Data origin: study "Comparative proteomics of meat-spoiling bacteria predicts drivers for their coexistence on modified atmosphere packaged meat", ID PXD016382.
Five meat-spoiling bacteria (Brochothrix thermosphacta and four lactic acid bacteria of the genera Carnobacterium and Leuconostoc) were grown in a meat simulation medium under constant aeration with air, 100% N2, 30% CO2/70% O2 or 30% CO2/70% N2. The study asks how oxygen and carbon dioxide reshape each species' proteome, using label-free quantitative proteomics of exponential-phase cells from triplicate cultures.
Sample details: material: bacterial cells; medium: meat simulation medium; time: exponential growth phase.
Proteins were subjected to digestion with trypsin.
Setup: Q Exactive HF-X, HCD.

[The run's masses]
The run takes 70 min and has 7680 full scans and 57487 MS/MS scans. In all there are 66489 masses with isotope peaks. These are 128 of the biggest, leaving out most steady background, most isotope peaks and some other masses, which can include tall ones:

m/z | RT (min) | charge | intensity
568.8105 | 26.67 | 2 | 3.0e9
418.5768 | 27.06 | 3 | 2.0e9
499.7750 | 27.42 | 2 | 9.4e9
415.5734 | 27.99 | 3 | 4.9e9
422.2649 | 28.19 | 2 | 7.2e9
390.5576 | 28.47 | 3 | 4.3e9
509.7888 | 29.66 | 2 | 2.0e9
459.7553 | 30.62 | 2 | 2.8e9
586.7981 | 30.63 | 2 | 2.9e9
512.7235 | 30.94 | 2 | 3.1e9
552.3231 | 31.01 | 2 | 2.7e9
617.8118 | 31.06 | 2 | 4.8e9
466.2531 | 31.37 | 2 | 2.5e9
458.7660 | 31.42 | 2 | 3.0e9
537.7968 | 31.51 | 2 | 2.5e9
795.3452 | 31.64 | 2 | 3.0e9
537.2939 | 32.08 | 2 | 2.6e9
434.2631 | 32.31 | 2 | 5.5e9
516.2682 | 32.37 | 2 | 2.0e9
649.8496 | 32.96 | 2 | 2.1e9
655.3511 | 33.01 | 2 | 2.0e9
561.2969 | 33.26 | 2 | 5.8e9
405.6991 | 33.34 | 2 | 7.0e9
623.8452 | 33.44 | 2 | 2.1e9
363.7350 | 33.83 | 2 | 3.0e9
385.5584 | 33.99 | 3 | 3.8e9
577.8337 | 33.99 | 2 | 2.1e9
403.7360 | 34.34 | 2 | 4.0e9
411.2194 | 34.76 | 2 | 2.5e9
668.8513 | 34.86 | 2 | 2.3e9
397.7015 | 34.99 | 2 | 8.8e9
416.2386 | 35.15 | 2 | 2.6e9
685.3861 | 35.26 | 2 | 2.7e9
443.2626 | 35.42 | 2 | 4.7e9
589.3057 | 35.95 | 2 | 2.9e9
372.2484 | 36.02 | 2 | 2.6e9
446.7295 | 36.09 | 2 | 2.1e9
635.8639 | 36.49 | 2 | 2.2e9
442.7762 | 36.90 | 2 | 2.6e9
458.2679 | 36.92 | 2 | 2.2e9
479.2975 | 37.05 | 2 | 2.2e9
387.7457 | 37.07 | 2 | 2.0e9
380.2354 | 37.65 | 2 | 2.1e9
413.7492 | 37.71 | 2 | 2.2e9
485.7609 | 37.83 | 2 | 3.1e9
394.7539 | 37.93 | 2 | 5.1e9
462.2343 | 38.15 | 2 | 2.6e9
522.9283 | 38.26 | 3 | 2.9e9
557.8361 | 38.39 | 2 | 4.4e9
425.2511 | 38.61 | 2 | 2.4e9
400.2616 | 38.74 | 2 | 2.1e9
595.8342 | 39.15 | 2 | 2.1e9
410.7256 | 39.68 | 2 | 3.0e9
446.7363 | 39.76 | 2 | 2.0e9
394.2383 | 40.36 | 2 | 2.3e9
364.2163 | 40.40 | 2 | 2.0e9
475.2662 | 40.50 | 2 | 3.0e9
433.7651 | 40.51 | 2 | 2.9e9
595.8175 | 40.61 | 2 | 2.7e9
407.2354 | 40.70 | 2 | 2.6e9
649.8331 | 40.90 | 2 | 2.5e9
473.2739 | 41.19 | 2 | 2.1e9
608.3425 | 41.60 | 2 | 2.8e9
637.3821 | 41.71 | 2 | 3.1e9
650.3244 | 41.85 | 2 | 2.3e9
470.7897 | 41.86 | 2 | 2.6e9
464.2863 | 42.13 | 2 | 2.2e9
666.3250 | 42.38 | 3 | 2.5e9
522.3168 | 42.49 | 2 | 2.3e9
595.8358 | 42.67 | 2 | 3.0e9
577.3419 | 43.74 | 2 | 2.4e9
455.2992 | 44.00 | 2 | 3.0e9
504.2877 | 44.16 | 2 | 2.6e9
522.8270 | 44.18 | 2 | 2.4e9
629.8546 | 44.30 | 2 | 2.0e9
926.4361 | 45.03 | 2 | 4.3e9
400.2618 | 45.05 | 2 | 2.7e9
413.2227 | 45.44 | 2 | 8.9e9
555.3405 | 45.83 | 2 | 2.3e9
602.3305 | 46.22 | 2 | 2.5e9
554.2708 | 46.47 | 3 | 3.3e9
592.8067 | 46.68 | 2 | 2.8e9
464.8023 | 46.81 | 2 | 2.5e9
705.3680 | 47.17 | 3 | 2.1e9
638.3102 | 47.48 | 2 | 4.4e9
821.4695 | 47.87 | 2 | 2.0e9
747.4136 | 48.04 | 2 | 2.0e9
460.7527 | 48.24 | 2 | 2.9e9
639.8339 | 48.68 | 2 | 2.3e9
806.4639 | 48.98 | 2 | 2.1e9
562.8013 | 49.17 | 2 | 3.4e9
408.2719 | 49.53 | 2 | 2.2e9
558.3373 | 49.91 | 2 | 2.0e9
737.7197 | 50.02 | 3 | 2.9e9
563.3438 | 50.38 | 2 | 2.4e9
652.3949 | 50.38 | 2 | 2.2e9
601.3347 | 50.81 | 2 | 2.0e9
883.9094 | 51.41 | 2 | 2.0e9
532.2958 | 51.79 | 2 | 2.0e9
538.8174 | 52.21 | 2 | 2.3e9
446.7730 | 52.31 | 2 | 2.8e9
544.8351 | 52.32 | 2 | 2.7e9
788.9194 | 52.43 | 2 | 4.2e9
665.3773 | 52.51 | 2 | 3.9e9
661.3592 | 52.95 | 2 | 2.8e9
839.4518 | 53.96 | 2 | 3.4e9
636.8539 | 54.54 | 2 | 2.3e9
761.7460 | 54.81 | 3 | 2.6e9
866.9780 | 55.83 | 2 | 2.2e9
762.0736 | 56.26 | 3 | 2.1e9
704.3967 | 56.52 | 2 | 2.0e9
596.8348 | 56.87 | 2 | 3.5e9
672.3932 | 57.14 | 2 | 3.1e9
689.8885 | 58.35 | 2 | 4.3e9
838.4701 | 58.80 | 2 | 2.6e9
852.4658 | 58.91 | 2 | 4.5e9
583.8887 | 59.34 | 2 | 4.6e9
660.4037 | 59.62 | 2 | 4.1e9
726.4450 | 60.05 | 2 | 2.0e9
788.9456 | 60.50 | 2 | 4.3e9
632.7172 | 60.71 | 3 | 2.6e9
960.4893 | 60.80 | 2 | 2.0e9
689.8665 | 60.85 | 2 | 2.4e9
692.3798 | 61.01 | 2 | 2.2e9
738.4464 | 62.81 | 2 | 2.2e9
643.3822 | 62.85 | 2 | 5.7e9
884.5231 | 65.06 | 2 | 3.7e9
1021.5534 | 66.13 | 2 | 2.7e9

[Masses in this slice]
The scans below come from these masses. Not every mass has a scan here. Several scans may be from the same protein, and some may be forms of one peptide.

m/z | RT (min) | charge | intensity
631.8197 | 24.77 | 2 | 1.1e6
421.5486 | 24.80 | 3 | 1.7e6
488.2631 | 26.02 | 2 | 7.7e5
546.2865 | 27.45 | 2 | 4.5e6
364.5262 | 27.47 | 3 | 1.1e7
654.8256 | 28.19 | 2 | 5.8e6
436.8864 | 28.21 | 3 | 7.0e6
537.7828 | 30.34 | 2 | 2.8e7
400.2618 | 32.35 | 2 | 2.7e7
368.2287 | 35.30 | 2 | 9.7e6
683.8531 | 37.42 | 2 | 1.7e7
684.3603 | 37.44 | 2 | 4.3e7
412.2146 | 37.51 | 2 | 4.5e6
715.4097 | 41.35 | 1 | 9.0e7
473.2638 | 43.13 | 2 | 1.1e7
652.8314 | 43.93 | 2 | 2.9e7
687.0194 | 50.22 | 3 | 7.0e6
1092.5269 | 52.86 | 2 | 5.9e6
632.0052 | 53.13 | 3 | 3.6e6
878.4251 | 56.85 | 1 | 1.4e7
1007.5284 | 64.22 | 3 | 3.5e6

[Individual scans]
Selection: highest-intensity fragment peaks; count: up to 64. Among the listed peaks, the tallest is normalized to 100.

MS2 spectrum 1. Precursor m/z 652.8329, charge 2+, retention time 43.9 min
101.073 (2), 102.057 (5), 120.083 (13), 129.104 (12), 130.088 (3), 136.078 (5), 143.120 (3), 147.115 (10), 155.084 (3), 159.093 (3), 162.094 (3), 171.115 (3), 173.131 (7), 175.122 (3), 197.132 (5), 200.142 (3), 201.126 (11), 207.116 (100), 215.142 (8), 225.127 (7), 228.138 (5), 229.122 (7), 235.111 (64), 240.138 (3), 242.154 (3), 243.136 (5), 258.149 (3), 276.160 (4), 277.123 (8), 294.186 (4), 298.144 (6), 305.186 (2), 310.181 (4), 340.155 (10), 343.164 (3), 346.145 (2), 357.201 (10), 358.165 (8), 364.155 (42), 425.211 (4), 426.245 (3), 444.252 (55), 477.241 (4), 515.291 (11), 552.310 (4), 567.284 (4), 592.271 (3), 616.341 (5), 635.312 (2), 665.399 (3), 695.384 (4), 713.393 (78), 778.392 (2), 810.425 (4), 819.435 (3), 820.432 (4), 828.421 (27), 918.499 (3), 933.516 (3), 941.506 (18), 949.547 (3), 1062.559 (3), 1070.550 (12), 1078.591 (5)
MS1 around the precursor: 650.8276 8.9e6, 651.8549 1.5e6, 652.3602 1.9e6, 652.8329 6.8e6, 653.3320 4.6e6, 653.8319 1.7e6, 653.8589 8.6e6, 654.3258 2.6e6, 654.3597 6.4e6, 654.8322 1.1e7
Putative peptide: SFELDPTAPAEK
Probability: 99%
Source protein: DsbA family oxidoreductase (BTBSAS_180002, A0A1D2L0D1)
Fragment matches: imm. E 102.06; imm. F 120.08; y1-H2O 129.10; y1-NH3 130.09; y1 147.12; internal LD-CO 201.13; a2 207.12; internal EL-CO 215.14; internal EL-H2O 225.13; internal LD 229.12; b2 235.11; internal APA 240.14; internal EL 243.14; y2-H2O 258.15; y2 276.16; internal FE 277.12; internal PAE 298.14; internal ELD-H2O 340.16; b3-H2O 346.15; y7^2 357.20; internal ELD 358.17; b3 364.16; y4-H2O 426.25; y4 444.25; b4 477.24; y5 515.29; internal PTAPAE 567.28; b5 592.27; y6 616.34; y7-H2O 695.38; y7 713.39; y8 828.42; y9 941.51; y10 1070.55

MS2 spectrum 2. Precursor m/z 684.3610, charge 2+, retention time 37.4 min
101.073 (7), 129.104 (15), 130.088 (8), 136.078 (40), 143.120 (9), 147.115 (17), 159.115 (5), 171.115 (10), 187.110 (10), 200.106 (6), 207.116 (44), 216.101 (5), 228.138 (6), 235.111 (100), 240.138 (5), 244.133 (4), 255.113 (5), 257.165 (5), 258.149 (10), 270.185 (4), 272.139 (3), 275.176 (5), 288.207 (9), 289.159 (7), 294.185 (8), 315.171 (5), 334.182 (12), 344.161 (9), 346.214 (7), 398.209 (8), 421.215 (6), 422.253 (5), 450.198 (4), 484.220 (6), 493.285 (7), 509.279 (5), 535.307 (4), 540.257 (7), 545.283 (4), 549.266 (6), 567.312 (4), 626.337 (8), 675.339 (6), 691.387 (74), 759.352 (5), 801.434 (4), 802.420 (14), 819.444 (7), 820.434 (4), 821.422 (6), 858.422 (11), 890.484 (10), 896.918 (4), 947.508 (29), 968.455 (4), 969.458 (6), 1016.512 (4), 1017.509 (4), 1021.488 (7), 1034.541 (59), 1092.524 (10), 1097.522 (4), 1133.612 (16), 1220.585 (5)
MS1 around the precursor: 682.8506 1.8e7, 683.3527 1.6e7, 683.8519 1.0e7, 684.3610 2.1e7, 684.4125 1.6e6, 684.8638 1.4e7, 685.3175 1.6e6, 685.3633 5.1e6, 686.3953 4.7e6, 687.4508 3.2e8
Putative peptide: YAVSGAQPTAQFK
Probability: 99%
Source protein: DsbA family oxidoreductase (BTBSAS_180002, A0A1D2L0D1)
Fragment matches: imm. Q 101.07; y1-H2O 129.10; y1-NH3 130.09; imm. Y 136.08; internal AV-CO 143.12; y1 147.12; internal VS-CO 159.12; internal AV 171.12; internal VS 187.11; internal AQ 200.11; a2 207.12; internal SGA 216.10; b2 235.11; internal AVS-H2O 240.14; internal VSG 244.13; internal AVS 258.15; y2 294.19; internal AVSG 315.17; b3 334.18; internal SGAQ 344.16; internal AQPT 398.21; b4 421.22; y4 493.29; internal PTAQF 545.28; y11^2 567.31; y6 691.39; y7-H2O 801.43; y7-NH3 802.42; y7 819.44; y8 890.48; y9 947.51; y10-NH3 1017.51; y10 1034.54; y11 1133.61
Probable second peptide in the scan: DRPDFQVYAQK (2+), giving b2 272.14; y2 275.18; y3 346.21; b4 484.22; y4 509.28; b6 759.35; b7 858.42; b8 1021.49; b9 1092.52; b10 1220.59

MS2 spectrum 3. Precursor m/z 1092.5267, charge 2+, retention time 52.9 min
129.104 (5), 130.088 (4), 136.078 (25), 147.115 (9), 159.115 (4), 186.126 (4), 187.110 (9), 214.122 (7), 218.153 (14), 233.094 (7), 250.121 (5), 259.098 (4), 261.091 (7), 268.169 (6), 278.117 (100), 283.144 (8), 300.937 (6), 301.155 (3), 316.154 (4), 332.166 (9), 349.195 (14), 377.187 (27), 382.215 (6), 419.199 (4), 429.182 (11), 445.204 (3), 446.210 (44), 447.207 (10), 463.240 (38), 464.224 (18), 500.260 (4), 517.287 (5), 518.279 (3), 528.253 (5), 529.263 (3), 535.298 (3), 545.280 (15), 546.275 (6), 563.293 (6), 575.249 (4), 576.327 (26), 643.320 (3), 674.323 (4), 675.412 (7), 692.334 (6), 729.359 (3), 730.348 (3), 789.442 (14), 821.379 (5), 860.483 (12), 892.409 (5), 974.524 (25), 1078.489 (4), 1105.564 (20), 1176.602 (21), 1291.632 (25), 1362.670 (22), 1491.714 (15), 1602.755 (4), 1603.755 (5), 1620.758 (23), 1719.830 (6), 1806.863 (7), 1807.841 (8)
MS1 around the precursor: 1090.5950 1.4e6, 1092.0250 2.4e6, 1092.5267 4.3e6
Putative peptide: YNVSVEEADAMNANVINMAK at M+1
Probability: 99%
Source protein: DsbA family oxidoreductase (BTBSAS_180002, A0A1D2L0D1)
Fragment matches: y1-H2O 129.10; y1-NH3 130.09; imm. Y 136.08; y1 147.12; internal VS-CO 159.12; internal NV-CO 186.13; internal VS 187.11; internal NV 214.12; y2 218.15; a2 250.12; internal EE 259.10; b2-NH3 261.09; b2 278.12; internal NVS-H2O 283.14; internal NVS 301.16; internal SVE 316.15; y3-NH3 332.17; y3 349.20; b3 377.19; b4-H2O 446.21; y4 463.24; b4 464.22; a5 535.30; b5-H2O 545.28; b5 563.29; y5 576.33; b6-H2O 674.32; b6 692.33; y7 789.44; b7 821.38; y8 860.48; y9 974.52; b10 1078.49; y10 1105.56; y11 1176.60; y12 1291.63; y13 1362.67; y14 1491.71; y15-H2O 1602.76; y15-H2O isotope 1603.76; y15 1620.76; y16 1719.83; y17 1806.86

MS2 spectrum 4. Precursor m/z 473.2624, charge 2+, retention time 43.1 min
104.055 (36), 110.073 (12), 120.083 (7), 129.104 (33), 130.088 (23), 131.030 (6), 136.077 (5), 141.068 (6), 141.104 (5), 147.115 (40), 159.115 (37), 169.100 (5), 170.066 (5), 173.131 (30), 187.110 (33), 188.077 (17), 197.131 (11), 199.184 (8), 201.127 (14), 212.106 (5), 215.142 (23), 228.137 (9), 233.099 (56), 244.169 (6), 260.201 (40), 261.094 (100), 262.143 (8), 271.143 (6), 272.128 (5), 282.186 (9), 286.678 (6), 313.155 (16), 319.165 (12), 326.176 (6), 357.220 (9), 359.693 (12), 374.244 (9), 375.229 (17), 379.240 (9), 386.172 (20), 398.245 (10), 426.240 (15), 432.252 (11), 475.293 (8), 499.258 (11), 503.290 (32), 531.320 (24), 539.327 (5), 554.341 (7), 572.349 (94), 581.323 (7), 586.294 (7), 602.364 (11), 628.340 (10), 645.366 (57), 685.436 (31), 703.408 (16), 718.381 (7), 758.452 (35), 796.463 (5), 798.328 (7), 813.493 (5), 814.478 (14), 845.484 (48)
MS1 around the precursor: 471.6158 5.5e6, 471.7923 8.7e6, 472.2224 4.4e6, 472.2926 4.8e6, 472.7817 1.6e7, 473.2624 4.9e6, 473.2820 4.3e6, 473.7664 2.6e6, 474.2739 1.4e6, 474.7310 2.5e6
Putative peptide: MEIPTNLK
Probability: 99%
Source protein: Uncharacterized protein (CNY62_03800, A0A1D2LQ36)
Fragment matches: imm. M 104.06; y1-H2O 129.10; y1-NH3 130.09; y1 147.12; a2 233.10; y2 260.20; b2 261.09; y5^2 286.68; internal PTN 313.16; y3-NH3 357.22; y3 374.24; internal IPTN 426.24; y4 475.29; y5-H2O 554.34; y5 572.35; y6 685.44; y7-H2O 796.46; y7 814.48

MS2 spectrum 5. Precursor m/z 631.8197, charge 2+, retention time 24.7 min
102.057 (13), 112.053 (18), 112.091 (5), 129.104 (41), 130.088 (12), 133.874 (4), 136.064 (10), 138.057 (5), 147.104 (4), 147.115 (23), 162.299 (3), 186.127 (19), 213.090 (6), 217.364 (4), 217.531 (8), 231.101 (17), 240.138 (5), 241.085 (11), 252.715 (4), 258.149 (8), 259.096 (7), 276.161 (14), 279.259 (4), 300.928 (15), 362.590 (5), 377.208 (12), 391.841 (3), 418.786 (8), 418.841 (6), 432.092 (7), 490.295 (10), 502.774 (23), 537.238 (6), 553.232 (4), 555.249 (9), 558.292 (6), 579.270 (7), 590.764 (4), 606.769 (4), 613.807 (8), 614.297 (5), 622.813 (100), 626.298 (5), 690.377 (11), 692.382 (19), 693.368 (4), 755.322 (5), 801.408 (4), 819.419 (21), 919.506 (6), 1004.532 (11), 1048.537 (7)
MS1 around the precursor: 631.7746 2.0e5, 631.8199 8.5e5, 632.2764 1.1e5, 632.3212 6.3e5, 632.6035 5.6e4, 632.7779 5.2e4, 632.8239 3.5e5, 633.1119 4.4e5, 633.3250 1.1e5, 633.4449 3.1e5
Putative peptide: EEGKEAELTEK
Probability: 99%
Source protein: DsbA family oxidoreductase (BTBSAS_180002, A0A1D2L0D1)
Fragment matches: a1 102.06; y1-H2O 129.10; y1-NH3 130.09; y1 147.12; internal GK 186.13; a2 231.10; b2-H2O 241.09; y2-H2O 258.15; b2 259.10; y2 276.16; y3 377.21; y4 490.30; y9^2 502.77; b5-H2O 555.25; y10-H2O^2 558.29; prec-H2O^2 622.81; y6 690.38; y7-H2O 801.41; y7 819.42; y9 1004.53

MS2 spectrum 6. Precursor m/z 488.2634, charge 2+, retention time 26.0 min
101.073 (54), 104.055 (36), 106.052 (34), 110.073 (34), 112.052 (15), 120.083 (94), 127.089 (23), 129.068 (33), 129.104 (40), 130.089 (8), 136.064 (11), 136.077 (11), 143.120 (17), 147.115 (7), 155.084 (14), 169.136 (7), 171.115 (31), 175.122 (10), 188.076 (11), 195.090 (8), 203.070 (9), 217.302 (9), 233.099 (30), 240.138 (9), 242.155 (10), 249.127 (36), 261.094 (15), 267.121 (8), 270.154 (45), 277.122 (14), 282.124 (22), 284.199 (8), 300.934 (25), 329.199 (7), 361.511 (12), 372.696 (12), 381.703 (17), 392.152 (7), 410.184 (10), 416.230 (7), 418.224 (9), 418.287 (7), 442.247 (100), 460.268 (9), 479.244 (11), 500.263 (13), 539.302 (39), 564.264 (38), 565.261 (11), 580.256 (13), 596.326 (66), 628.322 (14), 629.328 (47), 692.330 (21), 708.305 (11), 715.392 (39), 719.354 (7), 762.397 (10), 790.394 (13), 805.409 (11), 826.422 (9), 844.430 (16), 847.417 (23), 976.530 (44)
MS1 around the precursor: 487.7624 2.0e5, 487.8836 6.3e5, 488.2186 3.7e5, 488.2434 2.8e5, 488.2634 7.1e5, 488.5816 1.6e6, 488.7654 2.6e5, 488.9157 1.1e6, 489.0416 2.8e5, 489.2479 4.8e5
Putative peptide: VALQGNAM[Oxidation]R
Probability: 90%
Source protein: Uncharacterized protein (CNY62_03800, A0A1D2LQ36)
Fragment matches: imm. Q 101.07; imm. M 104.06; a2 143.12; b2 171.12; y1 175.12; b3 284.20; y3-CH4SO 329.20; y5-CH4SO 500.26; y5 564.26; y6-CH4SO 628.32; y6 692.33; y7 805.41

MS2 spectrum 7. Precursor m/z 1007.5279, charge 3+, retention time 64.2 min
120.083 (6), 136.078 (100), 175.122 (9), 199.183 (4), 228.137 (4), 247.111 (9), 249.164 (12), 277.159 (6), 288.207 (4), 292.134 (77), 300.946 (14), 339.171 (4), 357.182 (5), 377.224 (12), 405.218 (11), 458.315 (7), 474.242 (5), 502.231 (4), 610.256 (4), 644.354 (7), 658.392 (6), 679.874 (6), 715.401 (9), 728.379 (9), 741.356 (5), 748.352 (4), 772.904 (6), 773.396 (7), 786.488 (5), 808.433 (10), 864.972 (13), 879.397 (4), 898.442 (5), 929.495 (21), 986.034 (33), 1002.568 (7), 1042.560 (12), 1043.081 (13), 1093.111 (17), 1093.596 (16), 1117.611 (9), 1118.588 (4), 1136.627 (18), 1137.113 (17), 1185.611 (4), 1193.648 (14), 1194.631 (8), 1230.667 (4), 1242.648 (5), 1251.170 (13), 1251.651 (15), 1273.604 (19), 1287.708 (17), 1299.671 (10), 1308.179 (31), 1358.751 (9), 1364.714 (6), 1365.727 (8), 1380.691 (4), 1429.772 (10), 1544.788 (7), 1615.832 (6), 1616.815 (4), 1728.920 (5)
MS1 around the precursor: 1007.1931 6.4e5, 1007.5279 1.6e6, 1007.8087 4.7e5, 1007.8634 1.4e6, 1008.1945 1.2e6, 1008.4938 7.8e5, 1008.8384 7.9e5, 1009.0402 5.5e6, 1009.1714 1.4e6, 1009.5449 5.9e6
Putative peptide: GAYLNDNSTLLELADAAGLDSEKAEAVLR at M+1
Probability: 99%
Source protein: DsbA family oxidoreductase (BTBSAS_180002, A0A1D2L0D1)
Fragment matches: imm. Y 136.08; y1 175.12; internal LN 228.14; internal YL-CO 249.16; internal YL 277.16; y2 288.21; b3 292.13; internal AGLD 357.18; a4 377.22; b4 405.22; y4 458.32; b5-NH3 502.23; y12^2 644.35; y6 658.39; y13^2 679.87; y14^2 715.40; y15^2 772.90; y7 786.49; y16^2 808.43; y17^2 864.97; y18^2 929.50; y19^2 986.03; y9 1002.57; y20^2 1042.56; y21^2 1093.11; y10 1117.61; y22^2 1136.63; y23^2 1193.65; y11 1230.67; y24-NH3^2 1242.65; y24^2 1251.17; b12-H2O 1273.60; y12 1287.71; y25-NH3^2 1299.67; y25^2 1308.18; y13 1358.75; y26^2 1364.71; y14 1429.77; y15 1544.79; y16 1615.83; y17 1728.92

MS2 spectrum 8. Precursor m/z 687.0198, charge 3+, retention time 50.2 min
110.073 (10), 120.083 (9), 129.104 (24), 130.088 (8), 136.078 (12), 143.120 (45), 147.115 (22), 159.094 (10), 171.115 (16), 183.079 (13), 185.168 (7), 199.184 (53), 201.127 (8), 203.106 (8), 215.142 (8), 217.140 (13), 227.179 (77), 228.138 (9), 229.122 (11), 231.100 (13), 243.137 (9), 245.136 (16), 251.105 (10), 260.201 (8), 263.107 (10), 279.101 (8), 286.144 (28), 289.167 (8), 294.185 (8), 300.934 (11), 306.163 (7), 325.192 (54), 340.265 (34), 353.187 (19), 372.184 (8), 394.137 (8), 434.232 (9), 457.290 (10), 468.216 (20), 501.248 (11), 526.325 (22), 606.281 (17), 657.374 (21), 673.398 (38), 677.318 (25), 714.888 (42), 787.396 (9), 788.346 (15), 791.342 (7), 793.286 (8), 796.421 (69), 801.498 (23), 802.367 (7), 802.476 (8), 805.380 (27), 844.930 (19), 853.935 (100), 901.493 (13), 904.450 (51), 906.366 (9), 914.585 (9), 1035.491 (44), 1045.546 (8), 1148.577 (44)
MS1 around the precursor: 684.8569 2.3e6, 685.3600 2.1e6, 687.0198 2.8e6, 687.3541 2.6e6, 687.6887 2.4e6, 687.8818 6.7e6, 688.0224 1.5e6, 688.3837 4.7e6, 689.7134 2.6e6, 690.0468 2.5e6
Putative peptide: [Gln->pyro-Glu]-QAGLDYDFDHIKPTNTLK
Probability: 99%
Source protein: DsbA family oxidoreductase (BTBSAS_180002, A0A1D2L0D1)
Fragment matches: imm. H 110.07; imm. F 120.08; y1-H2O 129.10; y1-NH3 130.09; imm. Y 136.08; y1 147.12; b2 183.08; y2 260.20; internal GLD 286.14; a4 325.19; b4 353.19; b5 468.22; y9^2 526.33; y11^2 657.37; y6 673.40; y12^2 714.89; y13^2 796.42; y7 801.50; y14-H2O^2 844.93; y14^2 853.94; y8 914.59
Probable second peptide in the scan: ILLMVQAGDATDK (2+), giving b2 227.18; b3 340.27; y4 434.23; y6 606.28; y7 677.32; y8 805.38; y9 904.45; y10 1035.49; y11 1148.58

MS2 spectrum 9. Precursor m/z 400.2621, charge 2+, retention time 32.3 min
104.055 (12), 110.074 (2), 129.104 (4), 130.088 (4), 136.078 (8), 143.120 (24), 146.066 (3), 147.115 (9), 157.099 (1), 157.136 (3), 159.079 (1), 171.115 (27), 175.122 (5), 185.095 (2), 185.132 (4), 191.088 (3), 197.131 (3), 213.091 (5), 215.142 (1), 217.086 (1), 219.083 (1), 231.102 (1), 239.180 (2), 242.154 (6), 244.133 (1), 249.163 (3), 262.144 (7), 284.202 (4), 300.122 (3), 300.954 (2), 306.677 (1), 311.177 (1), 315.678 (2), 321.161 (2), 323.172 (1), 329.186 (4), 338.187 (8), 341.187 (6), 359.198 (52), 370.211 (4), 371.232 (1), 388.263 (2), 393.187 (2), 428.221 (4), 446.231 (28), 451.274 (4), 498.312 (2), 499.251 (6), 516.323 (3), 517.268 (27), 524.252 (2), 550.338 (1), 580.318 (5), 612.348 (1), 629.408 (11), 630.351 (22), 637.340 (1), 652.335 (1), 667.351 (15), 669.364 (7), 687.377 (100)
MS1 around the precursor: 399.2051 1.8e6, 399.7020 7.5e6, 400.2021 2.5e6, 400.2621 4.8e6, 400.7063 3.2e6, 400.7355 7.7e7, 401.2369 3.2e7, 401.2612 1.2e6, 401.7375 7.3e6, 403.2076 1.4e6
Putative peptide: AVIQQIK
Probability: 90%
Source protein: DsbA family oxidoreductase (BTBSAS_180002, A0A1D2L0D1)
Fragment matches: y1-H2O 129.10; y1-NH3 130.09; a2 143.12; y1 147.12; b2 171.12; b3 284.20; y3-NH3 371.23; y3 388.26; y4-H2O 498.31; y4 516.32; y5 629.41

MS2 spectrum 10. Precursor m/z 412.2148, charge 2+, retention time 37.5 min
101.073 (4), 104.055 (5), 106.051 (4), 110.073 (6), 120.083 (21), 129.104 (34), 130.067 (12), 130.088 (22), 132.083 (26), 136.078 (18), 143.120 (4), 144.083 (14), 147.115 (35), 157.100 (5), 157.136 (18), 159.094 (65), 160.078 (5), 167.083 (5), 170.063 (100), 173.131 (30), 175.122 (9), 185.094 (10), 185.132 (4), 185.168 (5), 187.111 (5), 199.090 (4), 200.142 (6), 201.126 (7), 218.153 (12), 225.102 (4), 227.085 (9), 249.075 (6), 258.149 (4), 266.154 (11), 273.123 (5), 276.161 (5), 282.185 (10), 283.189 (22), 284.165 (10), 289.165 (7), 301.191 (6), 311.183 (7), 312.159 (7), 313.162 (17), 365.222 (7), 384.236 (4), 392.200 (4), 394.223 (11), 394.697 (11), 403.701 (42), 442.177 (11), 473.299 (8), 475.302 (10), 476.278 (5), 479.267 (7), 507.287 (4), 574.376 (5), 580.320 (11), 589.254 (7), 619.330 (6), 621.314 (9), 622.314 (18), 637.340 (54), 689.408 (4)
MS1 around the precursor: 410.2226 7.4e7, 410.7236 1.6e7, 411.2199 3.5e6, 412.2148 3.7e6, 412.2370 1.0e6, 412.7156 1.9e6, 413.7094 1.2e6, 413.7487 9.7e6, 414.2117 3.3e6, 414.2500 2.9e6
Putative peptide: WGTNFAK
Probability: 99%
Source protein: Uncharacterized protein (BTBSAS_20164, A0A2X0QBU2)
Fragment matches: imm. F 120.08; y1-H2O 129.10; y1-NH3 130.09; y1 147.12; imm. W 159.09; y2-H2O 200.14; y2-NH3 201.13; y2 218.15; internal GTN 273.12; y3 365.22; prec-NH3^2 403.70; b4-NH3 442.18; y4 479.27; y5 580.32; b5-NH3 589.25; y6-H2O 619.33; y6 637.34

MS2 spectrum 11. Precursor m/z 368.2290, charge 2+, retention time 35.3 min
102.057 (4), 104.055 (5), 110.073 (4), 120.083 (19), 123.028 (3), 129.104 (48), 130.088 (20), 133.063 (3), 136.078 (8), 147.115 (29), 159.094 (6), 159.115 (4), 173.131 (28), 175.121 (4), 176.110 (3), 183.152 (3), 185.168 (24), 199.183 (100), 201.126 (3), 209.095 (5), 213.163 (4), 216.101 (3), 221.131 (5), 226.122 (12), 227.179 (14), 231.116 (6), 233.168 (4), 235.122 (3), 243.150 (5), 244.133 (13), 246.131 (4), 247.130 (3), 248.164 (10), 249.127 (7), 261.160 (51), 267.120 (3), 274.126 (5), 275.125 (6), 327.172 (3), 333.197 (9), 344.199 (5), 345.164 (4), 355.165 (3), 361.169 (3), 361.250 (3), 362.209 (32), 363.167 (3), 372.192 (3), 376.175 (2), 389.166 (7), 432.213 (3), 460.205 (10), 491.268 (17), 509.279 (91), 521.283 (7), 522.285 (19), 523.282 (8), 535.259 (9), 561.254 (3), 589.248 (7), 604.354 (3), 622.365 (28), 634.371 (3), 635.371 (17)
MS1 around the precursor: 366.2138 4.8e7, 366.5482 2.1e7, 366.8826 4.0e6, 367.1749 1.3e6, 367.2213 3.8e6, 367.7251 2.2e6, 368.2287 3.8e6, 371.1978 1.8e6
Putative peptide: TFIGGLK
Probability: 65%
Other possibilities: none of these (35%)
Source protein: Cell surface protein (RAK27_12755, A0AAW9K456, Carnobacterium maltaromaticum), if the peptide is right
Fragment matches: imm. F 120.08; y1-NH3 130.09; y1 147.12; a2 221.13; b2-H2O 231.12; b2 249.13; b3-H2O 344.20; b3 362.21

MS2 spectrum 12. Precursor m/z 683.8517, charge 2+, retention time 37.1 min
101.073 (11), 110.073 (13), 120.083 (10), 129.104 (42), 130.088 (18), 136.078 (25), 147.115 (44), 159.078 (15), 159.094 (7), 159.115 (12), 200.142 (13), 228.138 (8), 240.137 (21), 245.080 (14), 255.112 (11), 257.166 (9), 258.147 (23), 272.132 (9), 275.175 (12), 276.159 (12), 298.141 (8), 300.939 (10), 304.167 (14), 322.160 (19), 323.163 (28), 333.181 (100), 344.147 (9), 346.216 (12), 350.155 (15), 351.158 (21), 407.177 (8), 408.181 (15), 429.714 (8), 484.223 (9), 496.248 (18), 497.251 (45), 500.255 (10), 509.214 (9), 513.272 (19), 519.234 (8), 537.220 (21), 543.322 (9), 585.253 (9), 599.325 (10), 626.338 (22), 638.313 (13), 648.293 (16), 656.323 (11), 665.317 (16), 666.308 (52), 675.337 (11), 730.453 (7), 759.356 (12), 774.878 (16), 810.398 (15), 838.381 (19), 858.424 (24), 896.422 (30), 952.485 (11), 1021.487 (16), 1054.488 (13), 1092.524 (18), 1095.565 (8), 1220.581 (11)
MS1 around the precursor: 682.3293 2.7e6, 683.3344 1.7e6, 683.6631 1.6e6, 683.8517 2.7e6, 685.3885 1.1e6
Putative peptide: DRPDFQVYAQK
Probability: 99%
Source protein: Uncharacterized protein (BTBSAS_20164, A0A2X0QBU2)
Fragment matches: imm. Q 101.07; imm. F 120.08; y1-H2O 129.10; y1-NH3 130.09; imm. Y 136.08; y1 147.12; b2-NH3 255.11; y2-H2O 257.17; y2-NH3 258.15; y2 275.18; y3 346.22; b7^2 429.71; b4 484.22; y10^2 626.34; prec-NH3^2 675.34; b6 759.36; b7 858.42; b8 1021.49; b9 1092.52; y9 1095.57; b10 1220.58

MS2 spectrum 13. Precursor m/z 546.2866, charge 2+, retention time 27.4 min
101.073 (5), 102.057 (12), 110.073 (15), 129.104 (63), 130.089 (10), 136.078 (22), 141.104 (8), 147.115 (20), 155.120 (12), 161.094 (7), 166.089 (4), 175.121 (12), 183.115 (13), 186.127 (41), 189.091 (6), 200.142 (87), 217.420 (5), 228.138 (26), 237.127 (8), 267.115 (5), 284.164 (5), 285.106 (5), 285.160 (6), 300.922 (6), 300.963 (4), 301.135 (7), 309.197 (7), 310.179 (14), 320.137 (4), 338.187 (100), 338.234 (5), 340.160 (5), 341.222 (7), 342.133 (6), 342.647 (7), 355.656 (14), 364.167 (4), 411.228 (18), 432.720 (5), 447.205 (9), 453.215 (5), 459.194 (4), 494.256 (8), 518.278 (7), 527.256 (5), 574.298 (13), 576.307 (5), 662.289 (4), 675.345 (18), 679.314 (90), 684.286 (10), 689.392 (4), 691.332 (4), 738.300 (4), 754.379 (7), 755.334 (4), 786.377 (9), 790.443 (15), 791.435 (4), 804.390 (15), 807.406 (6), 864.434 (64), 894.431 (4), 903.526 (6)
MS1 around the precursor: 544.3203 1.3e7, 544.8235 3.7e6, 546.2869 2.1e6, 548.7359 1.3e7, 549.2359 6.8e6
Putative peptide: NIGKPEDYR
Probability: 99%
Source protein: Uncharacterized protein (BTBSAS_20164, A0A2X0QBU2)
Fragment matches: imm. E 102.06; imm. Y 136.08; y1 175.12; internal GK 186.13; a2 200.14; b2 228.14; b3 285.16; y2 338.19; y5^2 340.16; internal PED 342.13; y7^2 432.72; y3 453.22; y5-NH3 662.29; y5 679.31; b7 754.38; y6 807.41; y7 864.43

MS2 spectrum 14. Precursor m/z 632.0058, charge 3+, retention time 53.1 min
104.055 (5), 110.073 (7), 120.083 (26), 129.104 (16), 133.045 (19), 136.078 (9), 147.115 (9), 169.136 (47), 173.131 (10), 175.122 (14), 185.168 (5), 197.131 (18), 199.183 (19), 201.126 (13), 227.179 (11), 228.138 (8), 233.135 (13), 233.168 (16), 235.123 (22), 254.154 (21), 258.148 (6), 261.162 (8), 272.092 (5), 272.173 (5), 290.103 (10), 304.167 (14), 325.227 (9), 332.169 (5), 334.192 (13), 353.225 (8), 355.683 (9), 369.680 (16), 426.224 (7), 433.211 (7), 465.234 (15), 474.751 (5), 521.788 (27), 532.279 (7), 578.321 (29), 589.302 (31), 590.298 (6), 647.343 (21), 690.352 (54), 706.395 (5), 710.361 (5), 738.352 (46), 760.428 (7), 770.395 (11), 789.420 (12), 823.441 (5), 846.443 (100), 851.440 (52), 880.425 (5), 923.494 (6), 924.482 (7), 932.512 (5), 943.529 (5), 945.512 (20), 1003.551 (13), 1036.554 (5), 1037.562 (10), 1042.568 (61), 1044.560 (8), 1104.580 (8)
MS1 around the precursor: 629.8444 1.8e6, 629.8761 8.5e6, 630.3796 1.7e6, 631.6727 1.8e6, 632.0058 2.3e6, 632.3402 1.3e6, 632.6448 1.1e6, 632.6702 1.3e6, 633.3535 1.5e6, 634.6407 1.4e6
Putative peptide: not identified

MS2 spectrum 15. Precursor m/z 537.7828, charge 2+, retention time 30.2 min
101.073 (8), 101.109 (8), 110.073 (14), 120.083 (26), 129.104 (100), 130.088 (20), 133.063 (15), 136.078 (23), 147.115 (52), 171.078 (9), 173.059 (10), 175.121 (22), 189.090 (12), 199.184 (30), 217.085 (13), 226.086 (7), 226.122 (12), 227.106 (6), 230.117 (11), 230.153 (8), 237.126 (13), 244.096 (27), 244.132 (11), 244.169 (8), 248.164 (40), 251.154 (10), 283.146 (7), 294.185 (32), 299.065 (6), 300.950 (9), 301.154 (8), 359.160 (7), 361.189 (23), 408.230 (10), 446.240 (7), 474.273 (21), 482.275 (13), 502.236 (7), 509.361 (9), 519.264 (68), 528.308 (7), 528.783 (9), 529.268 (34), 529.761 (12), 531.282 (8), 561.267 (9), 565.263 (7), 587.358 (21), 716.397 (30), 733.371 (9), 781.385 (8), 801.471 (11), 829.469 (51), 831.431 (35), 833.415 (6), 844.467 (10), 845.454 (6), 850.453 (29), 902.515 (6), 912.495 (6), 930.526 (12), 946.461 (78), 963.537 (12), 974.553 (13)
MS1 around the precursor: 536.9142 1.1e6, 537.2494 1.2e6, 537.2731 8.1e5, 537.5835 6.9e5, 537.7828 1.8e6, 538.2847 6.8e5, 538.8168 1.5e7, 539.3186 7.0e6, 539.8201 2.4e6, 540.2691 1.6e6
Putative peptide: KDDELIGER
Probability: 99%
Source protein: Uncharacterized protein (CNY62_03800, A0A1D2LQ36)
Fragment matches: a1 101.11; y1 175.12; b2-H2O 226.12; b2-NH3 227.11; b2 244.13; y5^2 294.19; b3 359.16; y3 361.19; y4 474.27; prec-H2O^2 528.78; prec-NH3^2 529.27; y5 587.36; y6 716.40; y7 831.43; y8 946.46

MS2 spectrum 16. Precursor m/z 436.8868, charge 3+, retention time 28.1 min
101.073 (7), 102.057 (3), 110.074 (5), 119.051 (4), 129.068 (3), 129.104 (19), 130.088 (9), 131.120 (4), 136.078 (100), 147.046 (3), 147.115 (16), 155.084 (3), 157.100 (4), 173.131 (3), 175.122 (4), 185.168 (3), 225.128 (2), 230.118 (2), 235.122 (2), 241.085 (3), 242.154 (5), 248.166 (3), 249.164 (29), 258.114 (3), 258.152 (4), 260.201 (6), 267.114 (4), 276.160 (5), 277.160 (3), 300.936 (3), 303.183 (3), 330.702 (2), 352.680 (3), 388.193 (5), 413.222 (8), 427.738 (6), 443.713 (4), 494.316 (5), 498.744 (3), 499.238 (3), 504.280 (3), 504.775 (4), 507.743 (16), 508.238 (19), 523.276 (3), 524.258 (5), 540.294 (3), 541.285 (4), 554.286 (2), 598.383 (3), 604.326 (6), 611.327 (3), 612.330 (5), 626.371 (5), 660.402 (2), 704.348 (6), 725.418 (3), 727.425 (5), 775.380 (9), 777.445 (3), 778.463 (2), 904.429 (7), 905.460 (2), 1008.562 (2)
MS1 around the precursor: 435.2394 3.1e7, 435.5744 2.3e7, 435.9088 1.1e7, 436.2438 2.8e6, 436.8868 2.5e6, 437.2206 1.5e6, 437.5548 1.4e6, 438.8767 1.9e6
Putative peptide: YLQEAYQHEK
Probability: 99%
Source protein: Uncharacterized protein (CNY62_03800, A0A1D2LQ36)
Fragment matches: imm. Q 101.07; imm. E 102.06; imm. H 110.07; y1-H2O 129.10; y1-NH3 130.09; imm. Y 136.08; y1 147.12; internal QE-CO 230.12; internal LQ 242.15; a2 249.16; internal QE 258.11; y2-H2O 258.15; internal HE 267.11; y2 276.16; b2 277.16; y5^2 352.68; y6^2 388.19; y3 413.22; y7-H2O^2 443.71; y8-H2O^2 507.74; b8-H2O^2 508.24; y4-H2O 523.28; y4-NH3 524.26; y4 541.29; y5 704.35; y6 775.38; y7 904.43

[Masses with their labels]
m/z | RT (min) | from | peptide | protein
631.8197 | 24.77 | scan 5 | EEGKEAELTEK | DsbA family oxidoreductase (A0A1D2L0D1)
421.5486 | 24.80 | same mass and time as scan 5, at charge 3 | EEGKEAELTEK | DsbA family oxidoreductase (A0A1D2L0D1)
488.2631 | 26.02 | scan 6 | VALQGNAM[Oxidation]R | Uncharacterized protein (A0A1D2LQ36)
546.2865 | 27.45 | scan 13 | NIGKPEDYR | Uncharacterized protein (A0A2X0QBU2)
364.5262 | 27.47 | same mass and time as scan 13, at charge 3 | NIGKPEDYR | Uncharacterized protein (A0A2X0QBU2)
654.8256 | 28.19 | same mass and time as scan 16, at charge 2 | YLQEAYQHEK | Uncharacterized protein (A0A1D2LQ36)
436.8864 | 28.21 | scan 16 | YLQEAYQHEK | Uncharacterized protein (A0A1D2LQ36)
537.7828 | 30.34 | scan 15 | KDDELIGER | Uncharacterized protein (A0A1D2LQ36)
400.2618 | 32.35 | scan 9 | AVIQQIK | DsbA family oxidoreductase (A0A1D2L0D1)
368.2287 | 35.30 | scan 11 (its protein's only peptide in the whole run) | TFIGGLK (uncertain) | Cell surface protein (A0AAW9K456), if the peptide is right (rests on one peptide)
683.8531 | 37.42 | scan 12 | DRPDFQVYAQK | Uncharacterized protein (A0A2X0QBU2)
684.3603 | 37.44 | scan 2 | YAVSGAQPTAQFK | DsbA family oxidoreductase (A0A1D2L0D1)
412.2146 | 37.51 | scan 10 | WGTNFAK | Uncharacterized protein (A0A2X0QBU2)
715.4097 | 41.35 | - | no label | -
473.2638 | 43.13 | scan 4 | MEIPTNLK | Uncharacterized protein (A0A1D2LQ36)
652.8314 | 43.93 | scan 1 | SFELDPTAPAEK | DsbA family oxidoreductase (A0A1D2L0D1)
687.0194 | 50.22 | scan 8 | [Gln->pyro-Glu]-QAGLDYDFDHIKPTNTLK | DsbA family oxidoreductase (A0A1D2L0D1)
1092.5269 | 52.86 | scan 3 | YNVSVEEADAMNANVINMAK at M+1 | DsbA family oxidoreductase (A0A1D2L0D1)
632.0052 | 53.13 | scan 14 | no label | -
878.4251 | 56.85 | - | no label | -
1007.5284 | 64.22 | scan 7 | GAYLNDNSTLLELADAAGLDSEKAEAVLR at M+1 | DsbA family oxidoreductase (A0A1D2L0D1)

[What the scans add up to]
- Scans 1, 2, 3, 5, 7, 8 and 9: 7 peptides of DsbA family oxidoreductase (BTBSAS_180002, A0A1D2L0D1). These scans cover residues 37-48, 60-97, 107-117, 126-154 and 186-205 of its 230 residues.
- Scans 4, 6, 15 and 16: 4 peptides of Uncharacterized protein (CNY62_03800, A0A1D2LQ36). These scans cover residues 1-8, 87-96, 108-116 and 139-147 of its 159 residues.
- Scans 10, 12 and 13: 3 peptides of Uncharacterized protein (BTBSAS_20164, A0A2X0QBU2). These scans cover residues 79-87, 95-101 and 235-245 of its 258 residues.